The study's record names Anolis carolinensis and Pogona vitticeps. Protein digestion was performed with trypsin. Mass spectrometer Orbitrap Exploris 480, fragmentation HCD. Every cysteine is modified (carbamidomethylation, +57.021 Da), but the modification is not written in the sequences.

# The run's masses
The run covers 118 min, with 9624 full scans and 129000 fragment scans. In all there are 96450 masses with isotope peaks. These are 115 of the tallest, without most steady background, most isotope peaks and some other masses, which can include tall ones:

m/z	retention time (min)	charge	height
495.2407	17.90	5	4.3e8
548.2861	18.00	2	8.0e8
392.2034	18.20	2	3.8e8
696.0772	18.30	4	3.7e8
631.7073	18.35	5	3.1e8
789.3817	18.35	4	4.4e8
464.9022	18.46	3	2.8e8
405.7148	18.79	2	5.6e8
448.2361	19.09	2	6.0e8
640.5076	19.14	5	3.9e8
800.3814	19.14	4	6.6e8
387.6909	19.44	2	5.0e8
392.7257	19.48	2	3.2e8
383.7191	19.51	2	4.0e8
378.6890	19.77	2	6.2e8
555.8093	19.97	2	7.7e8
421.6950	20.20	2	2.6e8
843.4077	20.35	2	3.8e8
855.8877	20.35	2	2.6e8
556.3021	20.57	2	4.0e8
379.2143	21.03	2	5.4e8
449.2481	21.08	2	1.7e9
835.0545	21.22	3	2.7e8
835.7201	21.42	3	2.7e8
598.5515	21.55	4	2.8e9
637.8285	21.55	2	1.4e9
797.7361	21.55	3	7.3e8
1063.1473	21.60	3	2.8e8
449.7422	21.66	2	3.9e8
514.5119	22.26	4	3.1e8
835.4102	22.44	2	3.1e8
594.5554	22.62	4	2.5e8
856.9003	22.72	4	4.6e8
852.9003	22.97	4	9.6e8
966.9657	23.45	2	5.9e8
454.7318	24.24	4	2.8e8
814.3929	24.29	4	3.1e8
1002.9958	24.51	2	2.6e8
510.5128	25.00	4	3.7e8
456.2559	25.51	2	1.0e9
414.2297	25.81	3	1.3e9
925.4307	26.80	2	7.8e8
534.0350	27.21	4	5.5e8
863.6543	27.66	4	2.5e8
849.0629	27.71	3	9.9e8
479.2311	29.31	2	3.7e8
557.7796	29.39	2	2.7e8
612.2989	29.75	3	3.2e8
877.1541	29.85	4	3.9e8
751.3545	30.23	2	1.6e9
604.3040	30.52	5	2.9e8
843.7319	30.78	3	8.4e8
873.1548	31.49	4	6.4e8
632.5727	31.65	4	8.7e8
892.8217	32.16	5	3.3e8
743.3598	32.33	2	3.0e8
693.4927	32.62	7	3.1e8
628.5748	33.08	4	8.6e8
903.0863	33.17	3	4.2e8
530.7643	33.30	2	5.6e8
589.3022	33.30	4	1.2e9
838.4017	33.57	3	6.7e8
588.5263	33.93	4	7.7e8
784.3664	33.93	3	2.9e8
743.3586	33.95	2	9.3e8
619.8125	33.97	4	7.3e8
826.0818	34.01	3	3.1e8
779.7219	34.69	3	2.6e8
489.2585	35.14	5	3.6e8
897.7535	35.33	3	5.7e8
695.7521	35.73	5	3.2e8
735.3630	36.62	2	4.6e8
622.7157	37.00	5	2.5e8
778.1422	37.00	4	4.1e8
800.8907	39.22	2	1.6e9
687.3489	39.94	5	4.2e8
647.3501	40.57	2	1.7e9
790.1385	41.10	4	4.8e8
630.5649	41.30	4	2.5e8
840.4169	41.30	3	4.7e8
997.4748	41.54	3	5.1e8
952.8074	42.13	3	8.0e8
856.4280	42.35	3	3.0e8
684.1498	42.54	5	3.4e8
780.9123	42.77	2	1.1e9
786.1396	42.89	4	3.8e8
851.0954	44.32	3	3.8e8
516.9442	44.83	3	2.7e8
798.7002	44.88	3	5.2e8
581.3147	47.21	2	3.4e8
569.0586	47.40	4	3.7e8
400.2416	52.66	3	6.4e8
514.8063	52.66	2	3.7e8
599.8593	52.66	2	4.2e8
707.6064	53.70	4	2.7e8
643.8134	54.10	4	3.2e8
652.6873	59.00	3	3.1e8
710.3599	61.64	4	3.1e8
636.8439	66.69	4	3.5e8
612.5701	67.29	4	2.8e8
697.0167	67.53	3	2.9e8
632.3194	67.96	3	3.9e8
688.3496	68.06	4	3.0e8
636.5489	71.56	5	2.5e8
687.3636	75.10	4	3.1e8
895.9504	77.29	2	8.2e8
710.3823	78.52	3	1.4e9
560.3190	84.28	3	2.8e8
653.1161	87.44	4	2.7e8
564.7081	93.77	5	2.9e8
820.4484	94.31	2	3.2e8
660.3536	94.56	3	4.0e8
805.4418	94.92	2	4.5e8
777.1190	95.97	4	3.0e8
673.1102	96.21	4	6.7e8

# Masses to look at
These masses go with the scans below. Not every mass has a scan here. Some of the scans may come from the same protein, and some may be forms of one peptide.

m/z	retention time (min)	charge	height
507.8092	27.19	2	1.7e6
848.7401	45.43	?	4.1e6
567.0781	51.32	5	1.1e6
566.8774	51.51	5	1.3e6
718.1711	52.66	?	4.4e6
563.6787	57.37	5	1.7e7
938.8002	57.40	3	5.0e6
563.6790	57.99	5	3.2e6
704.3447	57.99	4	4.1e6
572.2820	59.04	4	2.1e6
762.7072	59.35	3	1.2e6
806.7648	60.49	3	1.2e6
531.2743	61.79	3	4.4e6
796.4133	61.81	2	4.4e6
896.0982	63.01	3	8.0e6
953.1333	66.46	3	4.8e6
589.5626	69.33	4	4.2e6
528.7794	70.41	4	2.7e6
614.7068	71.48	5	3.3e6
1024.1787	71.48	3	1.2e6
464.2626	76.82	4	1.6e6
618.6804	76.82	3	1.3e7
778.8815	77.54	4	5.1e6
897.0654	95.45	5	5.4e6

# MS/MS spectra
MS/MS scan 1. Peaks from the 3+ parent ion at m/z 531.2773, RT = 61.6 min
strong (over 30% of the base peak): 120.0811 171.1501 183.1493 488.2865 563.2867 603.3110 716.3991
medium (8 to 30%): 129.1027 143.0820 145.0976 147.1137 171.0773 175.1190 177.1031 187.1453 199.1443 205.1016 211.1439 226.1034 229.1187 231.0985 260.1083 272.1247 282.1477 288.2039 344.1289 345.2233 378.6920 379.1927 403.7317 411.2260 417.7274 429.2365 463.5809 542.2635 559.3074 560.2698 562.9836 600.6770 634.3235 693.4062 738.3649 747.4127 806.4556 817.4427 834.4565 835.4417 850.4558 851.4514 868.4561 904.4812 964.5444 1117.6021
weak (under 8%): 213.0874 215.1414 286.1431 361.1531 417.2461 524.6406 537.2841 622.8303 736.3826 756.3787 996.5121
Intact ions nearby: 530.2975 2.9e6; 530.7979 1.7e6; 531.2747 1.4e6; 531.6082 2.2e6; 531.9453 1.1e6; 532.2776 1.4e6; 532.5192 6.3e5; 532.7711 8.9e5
Peaks accounted for:
171.15: a2
175.12: y1
199.14: b2
288.20: y2
361.15: int. TMQ
411.23: b4-18
417.25: y3
429.24: b4
488.29: y4
542.26: b5-18
560.27: b5
603.31: y5
716.40: y6
738.36: y13-17(2+)
817.44: y7
904.48: y8
Best match: VVETMQSTLDAEIR (near certain)

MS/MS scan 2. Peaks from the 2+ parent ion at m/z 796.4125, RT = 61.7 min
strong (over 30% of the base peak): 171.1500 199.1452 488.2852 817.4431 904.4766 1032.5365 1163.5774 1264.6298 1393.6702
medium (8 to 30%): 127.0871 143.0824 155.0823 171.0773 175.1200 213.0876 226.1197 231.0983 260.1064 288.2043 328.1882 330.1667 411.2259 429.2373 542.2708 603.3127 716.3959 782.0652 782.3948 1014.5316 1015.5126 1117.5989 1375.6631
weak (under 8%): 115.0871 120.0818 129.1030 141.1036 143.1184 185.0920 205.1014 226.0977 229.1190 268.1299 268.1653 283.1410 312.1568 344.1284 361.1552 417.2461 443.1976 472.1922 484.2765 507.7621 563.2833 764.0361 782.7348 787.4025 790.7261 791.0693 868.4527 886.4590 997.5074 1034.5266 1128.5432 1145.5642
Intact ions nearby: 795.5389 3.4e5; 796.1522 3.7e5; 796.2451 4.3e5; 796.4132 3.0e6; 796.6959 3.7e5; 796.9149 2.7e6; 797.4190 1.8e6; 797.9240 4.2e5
Same neutral mass as scan 1, in a different charge state and at about the same time. Shared peaks include that scan's y1, y2, y3, y4, y5, y6, y7 and y8.
Peaks accounted for:
171.15: a2
175.12: y1
199.15: b2
213.09: int. ET-18
229.12: int. VE
231.10: int. ET
260.11: int. MQ
288.20: y2
312.16: int. VET-18
328.19: b3
330.17: int. VET
361.16: int. TMQ
411.23: b4-18
417.25: y3
429.24: b4
488.29: y4
507.76: y9-18(2+)
542.27: b5-18
603.31: y5
716.40: y6
787.40: precursor-18(2+)
817.44: y7
886.46: y8-18
904.48: y8
1014.53: y9-18
1015.51: y9-17
1032.54: y9
1145.56: y10-18
1163.58: y10
1264.63: y11
1375.66: y12-18
1393.67: y12
Best match: VVETMQSTLDAEIR (very likely)

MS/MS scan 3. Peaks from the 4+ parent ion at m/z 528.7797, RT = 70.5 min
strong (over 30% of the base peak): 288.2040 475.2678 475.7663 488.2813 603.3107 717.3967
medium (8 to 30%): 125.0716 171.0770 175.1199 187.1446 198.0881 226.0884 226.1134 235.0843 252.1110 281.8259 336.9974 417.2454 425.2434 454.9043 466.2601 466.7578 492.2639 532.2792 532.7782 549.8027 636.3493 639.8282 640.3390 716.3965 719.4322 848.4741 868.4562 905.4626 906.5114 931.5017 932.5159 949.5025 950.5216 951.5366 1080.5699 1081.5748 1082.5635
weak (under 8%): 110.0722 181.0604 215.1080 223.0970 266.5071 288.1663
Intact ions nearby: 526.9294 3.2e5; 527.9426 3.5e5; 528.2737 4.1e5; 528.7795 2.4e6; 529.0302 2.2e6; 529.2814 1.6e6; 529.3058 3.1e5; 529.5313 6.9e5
Relative to scan 2, the neutral mass is about 520.28 Da heavier. Recurring here: scan 2's y1, y2, y3, y4, y5 and y6. Shifted by that mass: scan 2's b2 to 719.43 (b6 here), b3 to 848.47 (b7 here).
Peaks accounted for:
110.07: imm. H
175.12: y1
235.08: b2-17
252.11: b2
288.20: y2
417.25: y3
466.26: b8-18(2+)
466.76: b8-17(2+)
475.27: b8(2+)
488.28: y4
532.28: b9-17(2+)
532.78: b9-17(2+) isotope
603.31: y5
639.83: b11-17(2+)
716.40: y6
719.43: b6
848.47: b7
931.50: b8-18
1080.57: b9
1081.57: b9 isotope
Best match: NHLRVVETMQSTLDAEIR (near certain)

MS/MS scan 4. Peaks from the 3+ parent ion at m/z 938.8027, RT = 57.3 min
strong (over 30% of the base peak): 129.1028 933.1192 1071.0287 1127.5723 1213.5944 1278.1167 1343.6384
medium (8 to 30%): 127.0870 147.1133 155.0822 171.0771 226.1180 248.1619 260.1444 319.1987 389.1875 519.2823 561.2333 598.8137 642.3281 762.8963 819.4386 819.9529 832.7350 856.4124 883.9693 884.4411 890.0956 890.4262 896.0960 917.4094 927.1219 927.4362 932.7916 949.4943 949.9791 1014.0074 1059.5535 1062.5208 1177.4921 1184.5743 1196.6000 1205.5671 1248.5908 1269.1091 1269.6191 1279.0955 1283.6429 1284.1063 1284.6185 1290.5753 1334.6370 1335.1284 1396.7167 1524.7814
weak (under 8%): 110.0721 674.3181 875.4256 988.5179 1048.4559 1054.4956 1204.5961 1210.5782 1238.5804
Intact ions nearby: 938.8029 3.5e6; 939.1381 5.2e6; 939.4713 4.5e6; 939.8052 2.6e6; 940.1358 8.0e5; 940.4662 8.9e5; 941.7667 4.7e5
Peaks accounted for:
110.07: imm. H
129.10: y1-18
147.11: y1
248.16: y2
260.14: b2
319.20: y3
389.19: b3
519.28: y5
561.23: b5
598.81: y11(2+)
642.33: y12(2+)
674.32: b6
762.90: y14(2+)
819.44: y15(2+)
883.97: y16(2+)
896.10: y24(3+)
917.41: b8
932.79: precursor-18(3+)
933.12: precursor-17(3+)
949.49: y17(2+)
988.52: y9
1014.01: y18(2+)
1048.46: b9
1059.55: y10
1062.52: y19-17(2+)
1071.03: y19(2+)
1127.57: y20(2+)
1177.49: b10
1204.60: y22-18(2+)
1213.59: y22(2+)
1248.59: b22(2+)
1269.11: y23-18(2+)
1269.62: y23-17(2+)
1278.12: y23(2+)
1283.64: y12
1284.11: b23(2+)
1284.62: b23(2+) isotope
1290.58: b11
1334.64: b24(2+)
1335.13: y24-17(2+)
1343.64: y24(2+)
1396.72: y13
1524.78: y14
Best match: KMEGDLNEMEIQLSHANRQAAEATK (very likely)

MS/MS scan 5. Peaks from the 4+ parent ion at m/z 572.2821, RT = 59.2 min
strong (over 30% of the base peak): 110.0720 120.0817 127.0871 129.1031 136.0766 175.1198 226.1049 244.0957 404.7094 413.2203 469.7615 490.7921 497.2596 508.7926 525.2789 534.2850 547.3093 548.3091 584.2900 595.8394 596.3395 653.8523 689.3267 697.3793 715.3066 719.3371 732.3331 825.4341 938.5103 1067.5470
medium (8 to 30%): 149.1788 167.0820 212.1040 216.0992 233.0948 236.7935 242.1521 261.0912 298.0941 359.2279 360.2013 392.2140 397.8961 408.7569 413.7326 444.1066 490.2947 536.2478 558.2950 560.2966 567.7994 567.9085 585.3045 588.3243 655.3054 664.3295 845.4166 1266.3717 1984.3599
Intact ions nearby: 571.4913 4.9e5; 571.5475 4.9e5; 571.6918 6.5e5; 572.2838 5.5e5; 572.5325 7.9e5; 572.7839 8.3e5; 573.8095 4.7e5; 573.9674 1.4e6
Peaks accounted for:
110.07: imm. H
175.12: y1
233.09: int. ME-28
242.15: int. IQ
261.09: int. ME
360.20: y3
404.71: y7-17(2+)
413.22: y7(2+)
469.76: y8(2+)
497.26: y4
525.28: y9-18(2+)
534.29: y9(2+)
536.25: b9-17(2+)
560.30: b4
584.29: y5
664.33: y11(2+)
697.38: y6
715.31: b6-17
732.33: b6
825.43: y7
845.42: b7
938.51: y8
1067.55: y9
Best match: KK(+43.01)MEGDLNEMEIQLSHANR (likely) or K(+43.01)KMEGDLNEMEIQLSHANR (long shot)

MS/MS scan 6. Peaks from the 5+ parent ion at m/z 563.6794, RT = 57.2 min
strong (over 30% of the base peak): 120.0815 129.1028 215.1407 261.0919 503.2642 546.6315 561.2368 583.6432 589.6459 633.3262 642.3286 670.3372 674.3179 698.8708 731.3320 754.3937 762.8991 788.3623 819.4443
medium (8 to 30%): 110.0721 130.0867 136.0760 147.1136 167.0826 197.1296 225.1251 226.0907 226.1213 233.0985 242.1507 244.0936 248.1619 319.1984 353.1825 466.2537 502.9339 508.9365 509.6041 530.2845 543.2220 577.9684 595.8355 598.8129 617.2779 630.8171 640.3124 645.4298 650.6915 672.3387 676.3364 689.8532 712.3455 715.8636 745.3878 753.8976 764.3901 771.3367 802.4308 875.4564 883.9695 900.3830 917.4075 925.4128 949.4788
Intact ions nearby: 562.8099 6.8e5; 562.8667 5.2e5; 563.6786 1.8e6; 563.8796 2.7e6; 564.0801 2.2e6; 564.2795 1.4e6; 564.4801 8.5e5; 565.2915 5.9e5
The same neutral mass as scan 4, at another charge and at about the same time. Shared peaks include that scan's y2, y3, y11(2+), y12(2+), y14(2+), y15(2+), y16(2+) and y17(2+).
Peaks accounted for:
110.07: imm. H
129.10: y1-18
130.09: y1-17
147.11: y1
233.10: int. ME-28
242.15: int. IQ
244.09: int. NE
248.16: y2
261.09: int. ME
319.20: y3
466.25: y13(3+)
508.94: y14(3+)
530.28: y10(2+)
543.22: b5-18
546.63: y15(3+)
561.24: b5
589.65: y16(3+)
598.81: y11(2+)
633.33: y17(3+)
642.33: y12(2+)
674.32: b6
676.34: y18(3+)
698.87: y13(2+)
753.90: y14-18(2+)
754.39: y14-17(2+)
762.90: y14(2+)
771.34: b7-17
788.36: b7
819.44: y15(2+)
875.46: y16-17(2+)
883.97: y16(2+)
900.38: b8-17
917.41: b8
949.48: y17(2+)
Best match: KMEGDLNEMEIQLSHANRQAAEATK (near certain)

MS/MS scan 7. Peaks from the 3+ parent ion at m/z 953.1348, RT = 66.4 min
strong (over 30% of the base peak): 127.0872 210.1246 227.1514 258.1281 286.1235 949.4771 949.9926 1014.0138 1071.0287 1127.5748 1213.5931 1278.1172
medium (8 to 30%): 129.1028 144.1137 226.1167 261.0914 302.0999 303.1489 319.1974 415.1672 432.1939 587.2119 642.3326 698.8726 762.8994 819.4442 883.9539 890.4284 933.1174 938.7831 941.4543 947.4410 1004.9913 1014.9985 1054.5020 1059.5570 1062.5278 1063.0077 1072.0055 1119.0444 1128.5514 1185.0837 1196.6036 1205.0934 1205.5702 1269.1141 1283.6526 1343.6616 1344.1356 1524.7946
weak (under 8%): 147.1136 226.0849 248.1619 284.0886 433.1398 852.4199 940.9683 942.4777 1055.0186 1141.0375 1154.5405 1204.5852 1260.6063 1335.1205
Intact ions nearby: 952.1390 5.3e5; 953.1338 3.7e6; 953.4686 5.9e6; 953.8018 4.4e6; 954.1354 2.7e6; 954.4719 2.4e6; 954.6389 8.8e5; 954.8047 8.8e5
Against scan 4, this peptide measures about 43.00 Da heavier. The peaks in common include scan 4's y15(2+), y16(2+), y17(2+), y18(2+), y19(2+), y20(2+), y22(2+) and y23(2+). Shifted by that mass: scan 4's b2 to 303.15, b3 to 432.19.
Peaks accounted for:
129.10: y1-18
144.11: a1
147.11: y1
248.16: y2
261.09: int. ME
284.09: int. EGD-18
286.12: b2-17
302.10: int. EGD
303.15: b2
319.20: y3
415.17: b3-17
432.19: b3
433.14: int. MEGD
587.21: b5-17
642.33: y12(2+)
698.87: y13(2+)
762.90: y14(2+)
819.44: y15(2+)
852.42: y23(3+)
883.95: y16(2+)
940.97: y17-17(2+)
947.44: precursor-17(3+)
949.48: y17(2+)
1004.99: y18-18(2+)
1014.01: y18(2+)
1059.56: y10
1062.53: y19-17(2+)
1071.03: y19(2+)
1119.04: y20-17(2+)
1127.57: y20(2+)
1185.08: y21(2+)
1204.59: y22-18(2+)
1205.09: y22-17(2+)
1205.57: b21(2+)
1213.59: y22(2+)
1269.11: y23-18(2+)
1278.12: y23(2+)
1283.65: y12
1335.12: y24-17(2+)
1524.79: y14
Best match: K(+43.01)MEGDLNEMEIQLSHANRQAAEATK (very likely)

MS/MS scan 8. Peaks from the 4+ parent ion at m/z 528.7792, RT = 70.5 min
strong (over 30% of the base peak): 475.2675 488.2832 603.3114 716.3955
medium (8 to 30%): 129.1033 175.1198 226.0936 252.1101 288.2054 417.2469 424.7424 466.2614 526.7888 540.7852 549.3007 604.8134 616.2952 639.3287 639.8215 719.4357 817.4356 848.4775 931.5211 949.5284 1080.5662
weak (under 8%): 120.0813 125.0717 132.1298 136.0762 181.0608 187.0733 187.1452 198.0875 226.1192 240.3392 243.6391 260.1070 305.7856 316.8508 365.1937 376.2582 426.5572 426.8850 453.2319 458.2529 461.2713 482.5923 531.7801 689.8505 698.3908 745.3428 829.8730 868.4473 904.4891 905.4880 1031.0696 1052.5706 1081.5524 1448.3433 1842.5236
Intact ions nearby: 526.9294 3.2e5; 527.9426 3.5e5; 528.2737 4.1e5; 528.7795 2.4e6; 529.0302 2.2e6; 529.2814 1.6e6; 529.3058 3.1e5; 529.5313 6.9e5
Same precursor as scan 3 and at about the same time. The peaks in common include scan 3's b8(2+), b9, y1, y2, y3, y4, y5 and y6.
Peaks accounted for:
175.12: y1
187.07: int. DA
252.11: b2
260.11: int. MQ
288.21: y2
365.19: b3
417.25: y3
424.74: b7(2+)
466.26: b8-18(2+)
475.27: b8(2+)
488.28: y4
531.78: b9-18(2+)
540.79: b9(2+)
603.31: y5
604.81: b10(2+)
639.33: b11-18(2+)
639.82: b11-17(2+)
689.85: b12-18(2+)
698.39: y6-18
716.40: y6
719.44: b6
817.44: y7
848.48: b7
904.49: y8
905.49: y8 isotope
931.52: b8-18
949.53: b8
1052.57: a9
1080.57: b9
Best match: NHLRVVETMQSTLDAEIR (near certain)

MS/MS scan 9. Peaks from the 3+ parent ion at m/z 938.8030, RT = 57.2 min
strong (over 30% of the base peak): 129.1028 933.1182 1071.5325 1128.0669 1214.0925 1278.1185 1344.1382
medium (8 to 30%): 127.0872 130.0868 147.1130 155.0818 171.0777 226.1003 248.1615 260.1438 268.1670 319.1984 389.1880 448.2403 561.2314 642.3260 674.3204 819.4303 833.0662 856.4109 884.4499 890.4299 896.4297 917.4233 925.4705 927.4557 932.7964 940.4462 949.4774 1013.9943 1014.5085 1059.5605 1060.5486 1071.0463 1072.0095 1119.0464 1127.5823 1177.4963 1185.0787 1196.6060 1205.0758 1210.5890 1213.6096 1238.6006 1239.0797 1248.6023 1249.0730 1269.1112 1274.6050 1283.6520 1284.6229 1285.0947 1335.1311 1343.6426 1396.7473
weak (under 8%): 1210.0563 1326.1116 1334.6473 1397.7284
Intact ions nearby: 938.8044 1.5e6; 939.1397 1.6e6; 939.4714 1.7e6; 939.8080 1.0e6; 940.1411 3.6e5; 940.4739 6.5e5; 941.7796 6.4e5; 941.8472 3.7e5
Same precursor as scan 4 and at about the same time. Shared peaks include that scan's y13, y15(2+), y17(2+), y18(2+), y20(2+), y22(2+), y23(2+) and y24(2+).
Peaks accounted for:
129.10: y1-18
130.09: y1-17
147.11: y1
248.16: y2
260.14: b2
319.20: y3
389.19: b3
448.24: y4
561.23: b5
642.33: y12(2+)
674.32: b6
819.43: y15(2+)
932.80: precursor-18(3+)
933.12: precursor-17(3+)
949.48: y17(2+)
1013.99: y18(2+)
1059.56: y10
1119.05: y20-17(2+)
1127.58: y20(2+)
1177.50: b10
1185.08: y21(2+)
1196.61: y11
1205.08: y22-17(2+)
1213.61: y22(2+)
1248.60: b22(2+)
1269.11: y23-18(2+)
1278.12: y23(2+)
1283.65: y12
1326.11: b24-17(2+)
1334.65: b24(2+)
1335.13: y24-17(2+)
1343.64: y24(2+)
1344.14: y24(2+) isotope
1396.75: y13
Best match: KMEGDLNEMEIQLSHANRQAAEATK (very likely)

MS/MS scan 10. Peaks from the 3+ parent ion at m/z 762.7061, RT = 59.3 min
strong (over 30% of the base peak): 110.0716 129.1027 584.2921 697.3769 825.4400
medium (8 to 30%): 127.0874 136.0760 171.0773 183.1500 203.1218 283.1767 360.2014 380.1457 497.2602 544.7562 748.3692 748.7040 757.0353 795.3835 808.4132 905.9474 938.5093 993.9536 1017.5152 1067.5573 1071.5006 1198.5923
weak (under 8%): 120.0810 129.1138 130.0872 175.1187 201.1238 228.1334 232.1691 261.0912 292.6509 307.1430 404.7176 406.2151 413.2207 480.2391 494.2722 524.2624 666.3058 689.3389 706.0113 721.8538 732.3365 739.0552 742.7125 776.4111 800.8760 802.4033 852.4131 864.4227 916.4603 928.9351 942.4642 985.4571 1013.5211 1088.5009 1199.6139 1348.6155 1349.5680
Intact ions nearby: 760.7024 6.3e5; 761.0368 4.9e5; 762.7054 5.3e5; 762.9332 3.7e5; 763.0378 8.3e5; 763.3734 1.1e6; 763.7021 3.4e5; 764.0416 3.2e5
Peaks accounted for: no assignments
Best match: no peptide assigned

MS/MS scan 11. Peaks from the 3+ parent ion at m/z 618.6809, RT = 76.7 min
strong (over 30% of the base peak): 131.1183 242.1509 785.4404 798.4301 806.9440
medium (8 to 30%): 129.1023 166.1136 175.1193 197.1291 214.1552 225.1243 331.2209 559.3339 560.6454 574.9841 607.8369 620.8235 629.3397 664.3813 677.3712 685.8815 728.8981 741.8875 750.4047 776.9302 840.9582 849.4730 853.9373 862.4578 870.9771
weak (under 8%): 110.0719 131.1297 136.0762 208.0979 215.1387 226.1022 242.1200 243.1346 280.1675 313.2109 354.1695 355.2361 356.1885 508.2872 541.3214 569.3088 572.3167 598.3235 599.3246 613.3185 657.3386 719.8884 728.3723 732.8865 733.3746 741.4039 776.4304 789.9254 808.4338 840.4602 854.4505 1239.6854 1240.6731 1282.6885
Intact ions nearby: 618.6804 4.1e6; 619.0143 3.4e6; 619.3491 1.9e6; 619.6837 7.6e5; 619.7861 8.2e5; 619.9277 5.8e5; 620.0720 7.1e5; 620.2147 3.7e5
Peaks accounted for:
166.11: y2(2+)
175.12: y1
214.16: a2
215.14: int. LE-28
225.12: b2-17
242.15: b2
243.13: int. LE
280.17: y4(2+)
313.21: y2-18
331.22: y2
355.24: b3
508.29: y8(2+)
541.32: y4-18
559.33: y4
572.32: y9(2+)
620.82: y10-17(2+)
629.34: y10(2+)
657.34: y5-17
677.37: y11-17(2+)
685.88: y11(2+)
728.37: y6-17
741.40: y12-18(2+)
741.89: y12-17(2+)
750.40: y12(2+)
798.43: y13-17(2+)
806.94: y13(2+)
840.46: b14(2+)
862.46: y14-17(2+)
870.98: y14(2+)
Best match: IQLELNQVK(+43.01)ADIDRR (very likely)

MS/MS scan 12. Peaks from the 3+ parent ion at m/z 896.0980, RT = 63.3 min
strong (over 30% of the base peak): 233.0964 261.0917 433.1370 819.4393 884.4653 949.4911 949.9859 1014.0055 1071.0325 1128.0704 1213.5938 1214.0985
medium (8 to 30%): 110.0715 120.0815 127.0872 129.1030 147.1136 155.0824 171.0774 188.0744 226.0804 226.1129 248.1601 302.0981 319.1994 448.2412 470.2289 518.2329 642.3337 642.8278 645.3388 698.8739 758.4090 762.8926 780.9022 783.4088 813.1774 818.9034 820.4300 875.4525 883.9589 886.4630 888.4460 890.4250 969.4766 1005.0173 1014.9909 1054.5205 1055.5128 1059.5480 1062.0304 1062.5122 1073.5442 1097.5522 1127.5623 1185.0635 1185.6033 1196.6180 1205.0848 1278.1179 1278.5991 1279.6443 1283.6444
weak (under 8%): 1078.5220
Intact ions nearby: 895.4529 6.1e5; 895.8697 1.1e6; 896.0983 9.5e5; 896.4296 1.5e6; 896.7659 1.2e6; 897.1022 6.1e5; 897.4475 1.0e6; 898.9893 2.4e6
Against scan 6, this peptide measures about 128.09 Da lighter. Shared peaks include scan 6's y2, y3, y12(2+), y13(2+), y14(2+), y15(2+), y16(2+) and y17(2+). Shifted by that mass: scan 6's b5 to 433.14 (b4 here).
Peaks accounted for:
110.07: imm. H
129.10: y1-18
147.11: y1
233.10: a2
248.16: y2
261.09: b2
302.10: int. EGD
319.20: y3
433.14: b4
448.24: y4
642.33: y12(2+)
698.87: y13(2+)
762.89: y14(2+)
819.44: y15(2+)
875.45: y16-17(2+)
883.96: y16(2+)
884.47: y16(2+) isotope
890.43: precursor-17(3+)
949.49: y17(2+)
949.99: y17(2+) isotope
1014.01: y18(2+)
1059.55: y10
1062.03: y19-18(2+)
1062.51: y19-17(2+)
1071.03: y19(2+)
1127.56: y20(2+)
1128.07: y20(2+) isotope
1185.06: y21(2+)
1196.62: y11
1205.08: y22-17(2+)
1213.59: y22(2+)
1214.10: y22(2+) isotope
1278.12: y23(2+)
1283.64: y12
Best match: MEGDLNEMEIQLSHANRQAAEATK (near certain)

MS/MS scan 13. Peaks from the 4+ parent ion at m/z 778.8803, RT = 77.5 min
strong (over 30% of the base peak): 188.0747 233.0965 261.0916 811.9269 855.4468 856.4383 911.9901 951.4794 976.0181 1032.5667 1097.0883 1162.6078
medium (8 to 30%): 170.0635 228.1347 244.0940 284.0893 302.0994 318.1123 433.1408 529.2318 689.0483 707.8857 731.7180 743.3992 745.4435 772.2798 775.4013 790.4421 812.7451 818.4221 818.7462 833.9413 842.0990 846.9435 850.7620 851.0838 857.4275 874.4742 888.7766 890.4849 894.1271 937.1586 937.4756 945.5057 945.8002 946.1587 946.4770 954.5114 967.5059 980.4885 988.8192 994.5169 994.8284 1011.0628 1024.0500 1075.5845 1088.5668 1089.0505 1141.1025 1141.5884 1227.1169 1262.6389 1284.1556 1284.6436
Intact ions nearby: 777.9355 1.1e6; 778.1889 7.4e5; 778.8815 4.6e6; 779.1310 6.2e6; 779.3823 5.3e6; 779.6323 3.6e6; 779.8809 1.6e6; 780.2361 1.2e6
Relative to scan 12, this peptide measures about 426.22 Da heavier. Recurring here: scan 12's b2 and b4. Moved by the same mass, divided by the ion's charge: scan 12's y4 to 874.47 (y7 here), y12(2+) to 855.45 (y15(2+) here), y13(2+) to 911.99 (y16(2+) here), y14(2+) to 976.02 (y17(2+) here), y15(2+) to 1032.57 (y18(2+) here).
Peaks accounted for:
228.13: int. LN
233.10: a2
244.09: int. NE
261.09: b2
284.09: int. EGD-18
302.10: int. EGD
318.11: b3
433.14: b4
707.89: y12(2+)
731.72: y19(3+)
743.40: y13(2+)
745.44: y6
772.28: b7-17
775.40: y20(3+)
811.93: y14(2+)
818.42: y21(3+)
846.94: y15-17(2+)
855.45: y15(2+)
856.44: y22(3+)
874.47: y7
894.13: y23(3+)
911.99: y16(2+)
945.51: y8
951.48: y25(3+)
967.51: y17-17(2+)
976.02: y17(2+)
1024.05: y18-17(2+)
1032.57: y18(2+)
1088.57: y19-17(2+)
1097.09: y19(2+)
1162.61: y20(2+)
1227.12: y21(2+)
1284.16: y22(2+)
Best match: MEGDLNEMEIQLSHANRQAAEATK(+43.01)NLR (very likely)

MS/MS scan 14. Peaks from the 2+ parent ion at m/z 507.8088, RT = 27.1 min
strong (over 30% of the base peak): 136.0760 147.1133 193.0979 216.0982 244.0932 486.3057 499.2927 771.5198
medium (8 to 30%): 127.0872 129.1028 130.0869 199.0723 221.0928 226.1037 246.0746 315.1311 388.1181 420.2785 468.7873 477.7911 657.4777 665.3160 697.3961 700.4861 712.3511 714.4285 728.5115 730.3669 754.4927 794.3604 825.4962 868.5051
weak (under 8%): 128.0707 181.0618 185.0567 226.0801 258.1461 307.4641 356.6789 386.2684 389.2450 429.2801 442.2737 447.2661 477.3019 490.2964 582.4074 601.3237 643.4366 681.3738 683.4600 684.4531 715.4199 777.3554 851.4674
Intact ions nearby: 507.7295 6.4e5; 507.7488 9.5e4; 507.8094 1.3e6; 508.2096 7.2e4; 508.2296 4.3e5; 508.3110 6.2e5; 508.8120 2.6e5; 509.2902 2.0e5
Peaks accounted for:
129.10: y1-18
130.09: y1-17
147.11: y1
216.10: a2
226.08: b2-18
244.09: b2
315.13: b3
386.27: y6(2+)
442.27: y7-17(2+)
499.29: precursor-17(2+)
683.46: y5-17
697.40: b6
700.49: y5
754.49: y6-17
771.52: y6
851.47: b7-17
868.51: b7
Best match: NEAIRIK(+43.01)K (long shot) or NEAIRLK(+43.01)K (long shot) or NEALRLK(+43.01)K (long shot)

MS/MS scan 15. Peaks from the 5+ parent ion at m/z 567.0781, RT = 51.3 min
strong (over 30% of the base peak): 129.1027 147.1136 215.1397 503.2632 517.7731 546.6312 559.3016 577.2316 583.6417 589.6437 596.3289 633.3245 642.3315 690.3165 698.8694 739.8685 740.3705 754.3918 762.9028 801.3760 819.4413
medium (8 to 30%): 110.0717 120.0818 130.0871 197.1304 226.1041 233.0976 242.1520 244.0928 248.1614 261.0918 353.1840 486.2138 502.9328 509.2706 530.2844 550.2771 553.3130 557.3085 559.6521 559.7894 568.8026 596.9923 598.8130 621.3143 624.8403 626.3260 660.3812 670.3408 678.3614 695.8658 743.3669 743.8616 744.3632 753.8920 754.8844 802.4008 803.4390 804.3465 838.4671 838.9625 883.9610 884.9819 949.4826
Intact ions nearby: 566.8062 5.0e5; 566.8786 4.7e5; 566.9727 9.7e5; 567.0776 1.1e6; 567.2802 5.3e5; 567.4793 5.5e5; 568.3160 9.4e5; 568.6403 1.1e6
Peaks accounted for:
110.07: imm. H
129.10: y1-18
130.09: y1-17
147.11: y1
233.10: int. EM-28
242.15: int. IQ
244.09: int. NE
248.16: y2
261.09: int. EM
530.28: y10(2+)
546.63: y15(3+)
577.23: b5
589.64: y16(3+)
598.81: y11(2+)
633.32: y17(3+)
642.33: y12(2+)
690.32: b6
698.87: y13(2+)
753.89: y14-18(2+)
754.39: y14-17(2+)
762.90: y14(2+)
819.44: y15(2+)
883.96: y16(2+)
949.48: y17(2+)
Best match: KM(+15.99)EGDLNEMEIQLSHANRQAAEATK via the M+1 peak (near certain)

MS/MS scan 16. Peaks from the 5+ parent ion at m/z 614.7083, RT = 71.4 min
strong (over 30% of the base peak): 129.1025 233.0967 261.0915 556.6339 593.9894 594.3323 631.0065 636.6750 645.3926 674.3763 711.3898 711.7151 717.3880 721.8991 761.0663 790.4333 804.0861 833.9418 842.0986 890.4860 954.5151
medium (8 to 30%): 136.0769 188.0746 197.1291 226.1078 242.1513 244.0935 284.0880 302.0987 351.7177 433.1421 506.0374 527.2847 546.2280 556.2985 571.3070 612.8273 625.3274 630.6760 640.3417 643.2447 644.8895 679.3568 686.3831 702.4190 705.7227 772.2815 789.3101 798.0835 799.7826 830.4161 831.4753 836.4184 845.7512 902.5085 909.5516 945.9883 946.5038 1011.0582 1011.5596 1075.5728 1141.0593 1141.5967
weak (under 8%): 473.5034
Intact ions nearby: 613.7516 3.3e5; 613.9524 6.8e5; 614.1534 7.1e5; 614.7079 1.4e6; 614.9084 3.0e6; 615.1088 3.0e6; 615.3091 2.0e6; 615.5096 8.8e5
Compared with scan 13, the neutral mass is about 42.99 Da lighter. Shared peaks include that scan's b2 and b4. Shifted by that mass, divided by the ion's charge: that scan's y7 to 831.48, y8 to 902.51, y12(2+) to 686.38, y13(2+) to 721.90, y14(2+) to 790.43.
Peaks accounted for:
233.10: a2
242.15: int. IQ
244.09: int. NE
261.09: b2
284.09: int. EGD-18
302.10: int. EGD
351.72: y6(2+)
433.14: b4
527.28: y14(3+)
546.23: b5
556.30: y15(3+)
556.63: y15(3+) isotope
593.99: y16(3+)
636.68: y17(3+)
643.24: b6-17
674.38: y18(3+)
686.38: y12(2+)
702.42: y6
717.39: y19(3+)
721.90: y13(2+)
761.07: y20(3+)
772.28: b7-17
789.31: b7
790.43: y14(2+)
804.09: y21(3+)
831.48: y7
833.94: y15(2+)
842.10: y22(3+)
890.49: y16(2+)
902.51: y8
945.99: y17-17(2+)
954.52: y17(2+)
1011.06: y18(2+)
1011.56: y18(2+) isotope
1075.57: y19(2+)
Best match: MEGDLNEMEIQLSHANRQAAEATKNLR (near certain)

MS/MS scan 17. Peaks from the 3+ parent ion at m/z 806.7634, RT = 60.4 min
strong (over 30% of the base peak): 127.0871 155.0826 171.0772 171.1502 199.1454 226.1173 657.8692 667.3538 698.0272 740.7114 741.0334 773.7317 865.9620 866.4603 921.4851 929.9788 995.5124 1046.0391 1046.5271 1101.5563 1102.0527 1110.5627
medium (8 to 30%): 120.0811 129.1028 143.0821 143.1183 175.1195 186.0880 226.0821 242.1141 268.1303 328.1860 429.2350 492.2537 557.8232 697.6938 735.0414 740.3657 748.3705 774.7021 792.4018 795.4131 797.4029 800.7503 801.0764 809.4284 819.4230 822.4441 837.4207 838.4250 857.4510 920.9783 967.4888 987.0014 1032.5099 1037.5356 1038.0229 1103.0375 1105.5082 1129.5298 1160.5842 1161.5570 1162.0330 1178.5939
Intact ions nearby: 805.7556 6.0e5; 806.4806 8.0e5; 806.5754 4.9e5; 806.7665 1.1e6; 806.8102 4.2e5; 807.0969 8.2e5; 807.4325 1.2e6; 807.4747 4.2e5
Relative to scan 2, the neutral mass is about 826.46 Da heavier. Shared peaks include scan 2's b2, b3, b4 and y1.
Peaks accounted for:
171.15: a2
175.12: y1
199.15: b2
328.19: b3
429.24: b4
557.82: y9(2+)
657.87: y11(2+)
697.69: y18(3+)
698.03: y18(3+) isotope
740.71: y19(3+)
773.73: y20(3+)
800.75: precursor-18(3+)
801.08: precursor-17(3+)
822.44: y14(2+)
857.45: y15-17(2+)
865.96: y15(2+)
866.46: y15(2+) isotope
920.98: y16-18(2+)
921.49: y16-17(2+)
929.98: y16(2+)
987.00: y17-17(2+)
995.51: y17(2+)
1037.54: y18-17(2+)
1046.04: y18(2+)
1101.56: y19-18(2+)
1102.05: y19-17(2+)
1110.56: y19(2+)
Best match: VVETMQSTLDAEIRSRNEALR (very likely)

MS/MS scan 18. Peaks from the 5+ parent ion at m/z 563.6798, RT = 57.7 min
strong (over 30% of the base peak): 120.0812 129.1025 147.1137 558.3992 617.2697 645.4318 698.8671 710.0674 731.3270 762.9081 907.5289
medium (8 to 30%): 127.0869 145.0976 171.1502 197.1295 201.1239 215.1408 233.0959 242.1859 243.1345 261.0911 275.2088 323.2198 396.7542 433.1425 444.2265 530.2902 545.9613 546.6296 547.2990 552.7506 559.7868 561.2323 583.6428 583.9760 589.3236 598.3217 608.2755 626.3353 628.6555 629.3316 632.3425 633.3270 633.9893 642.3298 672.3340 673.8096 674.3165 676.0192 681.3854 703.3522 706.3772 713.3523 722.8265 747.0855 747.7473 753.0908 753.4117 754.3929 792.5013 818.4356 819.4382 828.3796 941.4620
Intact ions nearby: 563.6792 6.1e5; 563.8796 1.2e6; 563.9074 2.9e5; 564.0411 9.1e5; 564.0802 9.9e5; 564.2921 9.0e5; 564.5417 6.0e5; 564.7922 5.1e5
Same precursor as scan 6. Shared peaks include scan 6's y1, y10(2+), y12(2+), y13(2+), y14(2+), y15(2+), y15(3+) and y17(3+).
Peaks accounted for:
129.10: y1-18
147.11: y1
530.29: y10(2+)
546.63: y15(3+)
561.23: b5
633.33: y17(3+)
642.33: y12(2+)
674.32: b6
698.87: y13(2+)
754.39: y14-17(2+)
762.91: y14(2+)
819.44: y15(2+)
Best match: KMEGDLNEMEIQLSHANRQAAEATK (very likely)

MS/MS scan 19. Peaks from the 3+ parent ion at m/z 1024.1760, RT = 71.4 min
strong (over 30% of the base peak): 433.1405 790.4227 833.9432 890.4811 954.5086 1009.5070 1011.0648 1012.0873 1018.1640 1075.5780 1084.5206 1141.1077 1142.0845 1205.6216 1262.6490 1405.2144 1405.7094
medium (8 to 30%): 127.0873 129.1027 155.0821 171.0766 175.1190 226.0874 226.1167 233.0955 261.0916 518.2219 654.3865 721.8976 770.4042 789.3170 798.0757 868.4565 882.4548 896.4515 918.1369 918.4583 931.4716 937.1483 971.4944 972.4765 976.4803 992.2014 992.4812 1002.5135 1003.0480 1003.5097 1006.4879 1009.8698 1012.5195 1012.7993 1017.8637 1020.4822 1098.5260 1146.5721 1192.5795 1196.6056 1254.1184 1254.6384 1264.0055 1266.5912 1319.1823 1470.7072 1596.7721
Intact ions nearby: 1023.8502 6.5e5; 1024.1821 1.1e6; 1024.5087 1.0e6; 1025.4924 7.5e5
Peaks accounted for:
175.12: y1
233.10: a2
261.09: b2
433.14: b4
721.90: y13(2+)
789.32: b7
790.42: y14(2+)
833.94: y15(2+)
890.48: y16(2+)
918.14: y24(3+)
937.15: y25(3+)
954.51: y17(2+)
1011.06: y18(2+)
1018.16: precursor-17(3+)
1075.58: y19(2+)
1141.11: y20(2+)
1196.61: y21-18(2+)
1205.62: y21(2+)
1254.12: y22-17(2+)
1262.65: y22(2+)
1319.18: y23(2+)
1405.21: y25(2+)
1405.71: y25(2+) isotope
Best match: MEGDLNEMEIQLSHANRQAAEATKNLR via the M+1 peak (near certain)

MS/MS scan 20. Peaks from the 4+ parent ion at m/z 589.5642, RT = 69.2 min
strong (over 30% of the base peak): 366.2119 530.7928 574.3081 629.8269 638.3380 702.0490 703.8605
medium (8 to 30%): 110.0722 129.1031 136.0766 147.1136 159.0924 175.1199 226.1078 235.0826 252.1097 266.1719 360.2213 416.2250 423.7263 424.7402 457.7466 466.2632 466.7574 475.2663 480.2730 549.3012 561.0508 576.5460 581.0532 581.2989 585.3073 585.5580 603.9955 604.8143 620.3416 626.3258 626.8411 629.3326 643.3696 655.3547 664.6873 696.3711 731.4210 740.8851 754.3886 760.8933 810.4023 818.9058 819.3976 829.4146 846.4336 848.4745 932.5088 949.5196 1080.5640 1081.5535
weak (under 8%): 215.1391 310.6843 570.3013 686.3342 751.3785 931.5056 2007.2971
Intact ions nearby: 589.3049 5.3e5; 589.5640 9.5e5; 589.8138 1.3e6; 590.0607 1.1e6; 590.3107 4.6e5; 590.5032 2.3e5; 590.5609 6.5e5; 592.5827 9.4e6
Relative to scan 3, the neutral mass is about 243.14 Da heavier. Shared peaks include that scan's b2, b7, b8(2+), b9 and y1. Shifted by that mass: that scan's y4 to 731.42 (y6 here), y5 to 846.43 (y7 here).
Peaks accounted for:
110.07: imm. H
175.12: y1
215.14: int. TL
235.08: b2-17
252.11: b2
266.17: y4(2+)
310.68: b5(2+)
360.22: b6(2+)
366.21: y6(2+)
416.23: b7-17(2+)
423.73: y7(2+)
424.74: b7(2+)
466.26: b8-18(2+)
466.76: b8-17(2+)
475.27: b8(2+)
480.27: y8(2+)
530.79: y9(2+)
561.05: y19(4+)
574.31: y10(2+)
585.31: precursor-17(4+)
585.56: precursor-17(4+) isotope
604.81: b10(2+)
629.33: y11-18(2+)
629.83: y11-17(2+)
638.34: y11(2+)
702.05: y18(3+)
703.86: y12(2+)
731.42: y6
754.39: y13(2+)
810.40: y14-17(2+)
818.91: y14(2+)
829.41: y7-17
846.43: y7
848.47: b7
931.51: b8-18
932.51: b8-17
949.52: b8
1080.56: b9
Best match: NHLRVVETMQSTLDAEIRSR (near certain)

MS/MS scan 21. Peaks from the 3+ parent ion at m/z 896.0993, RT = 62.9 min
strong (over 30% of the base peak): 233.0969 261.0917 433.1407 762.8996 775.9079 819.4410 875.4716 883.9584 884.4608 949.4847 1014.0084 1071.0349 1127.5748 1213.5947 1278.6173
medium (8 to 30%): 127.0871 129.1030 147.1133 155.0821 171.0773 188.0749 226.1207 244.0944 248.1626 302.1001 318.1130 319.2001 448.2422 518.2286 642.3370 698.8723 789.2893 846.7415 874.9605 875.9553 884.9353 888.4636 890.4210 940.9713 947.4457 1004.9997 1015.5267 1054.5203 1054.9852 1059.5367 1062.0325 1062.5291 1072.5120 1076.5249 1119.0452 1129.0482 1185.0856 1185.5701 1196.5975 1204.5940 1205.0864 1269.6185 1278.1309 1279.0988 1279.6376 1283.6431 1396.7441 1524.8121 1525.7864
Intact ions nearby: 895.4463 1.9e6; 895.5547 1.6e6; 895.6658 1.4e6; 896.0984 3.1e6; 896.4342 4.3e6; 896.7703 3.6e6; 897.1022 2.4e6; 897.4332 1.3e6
Same precursor as scan 12 and at about the same time. Shared peaks include that scan's y16(2+), y17(2+), y18(2+), y19(2+), y20(2+), y21(2+), y22(2+) and y23(2+).
Peaks accounted for:
129.10: y1-18
147.11: y1
233.10: a2
244.09: int. NE
248.16: y2
261.09: b2
302.10: int. EGD
318.11: b3
319.20: y3
433.14: b4
448.24: y4
642.34: y12(2+)
698.87: y13(2+)
762.90: y14(2+)
819.44: y15(2+)
874.96: y16-18(2+)
883.96: y16(2+)
884.46: y16(2+) isotope
890.42: precursor-17(3+)
940.97: y17-17(2+)
949.48: y17(2+)
1005.00: y18-18(2+)
1014.01: y18(2+)
1062.03: y19-18(2+)
1062.53: y19-17(2+)
1071.03: y19(2+)
1119.05: y20-17(2+)
1127.57: y20(2+)
1185.09: y21(2+)
1196.60: y11
1204.59: y22-18(2+)
1205.09: y22-17(2+)
1213.59: y22(2+)
1269.62: y23-17(2+)
1278.13: y23(2+)
1283.64: y12
1396.74: y13
1524.81: y14
Best match: MEGDLNEMEIQLSHANRQAAEATK (near certain)

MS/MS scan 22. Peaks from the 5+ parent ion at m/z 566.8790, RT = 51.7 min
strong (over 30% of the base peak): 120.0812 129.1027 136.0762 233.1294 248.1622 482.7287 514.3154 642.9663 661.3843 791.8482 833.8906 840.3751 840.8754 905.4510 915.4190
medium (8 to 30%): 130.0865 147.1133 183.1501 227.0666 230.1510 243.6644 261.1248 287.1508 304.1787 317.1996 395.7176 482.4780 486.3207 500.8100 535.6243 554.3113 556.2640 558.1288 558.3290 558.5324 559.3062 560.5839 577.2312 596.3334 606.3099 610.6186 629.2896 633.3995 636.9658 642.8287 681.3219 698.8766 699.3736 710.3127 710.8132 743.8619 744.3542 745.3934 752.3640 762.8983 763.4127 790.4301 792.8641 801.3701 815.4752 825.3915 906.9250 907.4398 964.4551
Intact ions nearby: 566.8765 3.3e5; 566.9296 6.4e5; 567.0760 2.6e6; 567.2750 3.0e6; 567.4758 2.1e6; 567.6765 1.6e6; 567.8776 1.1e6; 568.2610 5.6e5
Compared with scan 4, the neutral mass is about 15.97 Da heavier. Recurring here: that scan's y1, y2 and y14(2+).
Peaks accounted for:
129.10: y1-18
130.09: y1-17
147.11: y1
230.15: y2-18
248.16: y2
287.15: y6-17(2+)
577.23: b5
698.88: y13(2+)
699.37: y13(2+) isotope
762.90: y14(2+)
Best match: KM(+15.99)EGDLNEMEIQLSHANRQAAEATK (toss-up)

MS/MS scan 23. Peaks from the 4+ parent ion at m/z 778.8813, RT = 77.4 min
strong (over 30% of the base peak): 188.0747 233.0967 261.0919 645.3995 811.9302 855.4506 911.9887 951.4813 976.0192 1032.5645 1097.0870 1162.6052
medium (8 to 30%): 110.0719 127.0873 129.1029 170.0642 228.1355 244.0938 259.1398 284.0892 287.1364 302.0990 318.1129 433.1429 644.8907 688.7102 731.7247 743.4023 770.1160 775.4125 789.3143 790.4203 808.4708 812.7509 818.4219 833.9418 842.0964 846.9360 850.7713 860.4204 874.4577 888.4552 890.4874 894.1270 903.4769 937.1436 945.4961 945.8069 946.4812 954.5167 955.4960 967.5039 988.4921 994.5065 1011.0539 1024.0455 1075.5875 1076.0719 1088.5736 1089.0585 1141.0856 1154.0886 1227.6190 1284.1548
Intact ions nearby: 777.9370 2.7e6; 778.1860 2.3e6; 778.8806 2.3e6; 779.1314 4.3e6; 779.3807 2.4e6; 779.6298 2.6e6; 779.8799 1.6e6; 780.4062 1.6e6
Same precursor as scan 13 and at about the same time. The peaks in common include that scan's y19(2+), y19(3+), y20(2+), y20(3+), y21(3+), y22(2+), y23(3+) and y25(3+).
Peaks accounted for:
110.07: imm. H
228.14: int. LN
233.10: a2
244.09: int. NE
261.09: b2
284.09: int. EGD-18
302.10: int. EGD
318.11: b3
433.14: b4
688.71: y18(3+)
731.72: y19(3+)
743.40: y13(2+)
775.41: y20(3+)
789.31: b7
811.93: y14(2+)
818.42: y21(3+)
846.94: y15-17(2+)
855.45: y15(2+)
894.13: y23(3+)
903.48: y16-17(2+)
911.99: y16(2+)
951.48: y25(3+)
967.50: y17-17(2+)
976.02: y17(2+)
994.51: y26(3+)
1024.05: y18-17(2+)
1032.56: y18(2+)
1088.57: y19-17(2+)
1097.09: y19(2+)
1154.09: y20-17(2+)
1162.61: y20(2+)
1284.15: y22(2+)
Best match: MEGDLNEMEIQLSHANRQAAEATK(+43.01)NLR (toss-up)

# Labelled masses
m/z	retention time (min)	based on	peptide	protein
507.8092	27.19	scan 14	NEAIRIK(+43.01)K (I or L uncertain)	Myosin-4-like (A0ABM5FMB9)
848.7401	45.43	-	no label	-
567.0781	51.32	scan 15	KM(+15.99)EGDLNEMEIQLSHANRQAAEATK via the M+1 peak	Myosin-4-like (A0ABM5FMB9)
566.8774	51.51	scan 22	KM(+15.99)EGDLNEMEIQLSHANRQAAEATK (uncertain)	Myosin-4-like (A0ABM5FMB9), if the peptide is right
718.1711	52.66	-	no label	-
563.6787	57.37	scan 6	KMEGDLNEMEIQLSHANRQAAEATK	Myosin-4-like (A0ABM5FMB9)
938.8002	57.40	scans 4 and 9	KMEGDLNEMEIQLSHANRQAAEATK	Myosin-4-like (A0ABM5FMB9)
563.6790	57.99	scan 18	KMEGDLNEMEIQLSHANRQAAEATK	Myosin-4-like (A0ABM5FMB9)
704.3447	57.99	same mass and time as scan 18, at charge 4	KMEGDLNEMEIQLSHANRQAAEATK	Myosin-4-like (A0ABM5FMB9)
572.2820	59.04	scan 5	KK(+43.01)MEGDLNEMEIQLSHANR (site uncertain)	Myosin-4-like (A0ABM5FMB9)
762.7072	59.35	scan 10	no label	-
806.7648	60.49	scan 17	VVETMQSTLDAEIRSRNEALR	Myosin-4-like (A0ABM5FMB9)
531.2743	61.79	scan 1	VVETMQSTLDAEIR	Myosin-4-like (A0ABM5FMB9)
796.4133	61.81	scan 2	VVETMQSTLDAEIR	Myosin-4-like (A0ABM5FMB9)
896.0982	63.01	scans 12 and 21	MEGDLNEMEIQLSHANRQAAEATK	Myosin-4-like (A0ABM5FMB9)
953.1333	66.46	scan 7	K(+43.01)MEGDLNEMEIQLSHANRQAAEATK	Myosin-4-like (A0ABM5FMB9)
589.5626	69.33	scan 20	NHLRVVETMQSTLDAEIRSR	Myosin-4-like (A0ABM5FMB9)
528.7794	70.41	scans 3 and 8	NHLRVVETMQSTLDAEIR	Myosin-4-like (A0ABM5FMB9)
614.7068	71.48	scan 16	MEGDLNEMEIQLSHANRQAAEATKNLR	Myosin-4-like (A0ABM5FMB9)
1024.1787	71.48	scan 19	MEGDLNEMEIQLSHANRQAAEATKNLR via the M+1 peak	Myosin-4-like (A0ABM5FMB9)
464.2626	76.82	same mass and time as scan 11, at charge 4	IQLELNQVK(+43.01)ADIDRR	Myosin-4-like (A0ABM5FMB9)
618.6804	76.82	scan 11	IQLELNQVK(+43.01)ADIDRR	Myosin-4-like (A0ABM5FMB9)
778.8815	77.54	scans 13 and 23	MEGDLNEMEIQLSHANRQAAEATK(+43.01)NLR	Myosin-4-like (A0ABM5FMB9)
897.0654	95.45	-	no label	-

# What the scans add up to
- Scans 1, 2, 3, 4, 5, 6, 7, 8, 9, 11, 12, 13, 14, 15, 16, 17, 18, 19, 20 and 21: 10 peptides of Myosin-4-like (LOC110075058, A0ABM5FMB9). These scans cover residues 1562-1576 and 1590-1645 of its 1936 residues. Scans 22 and 23 may belong here too.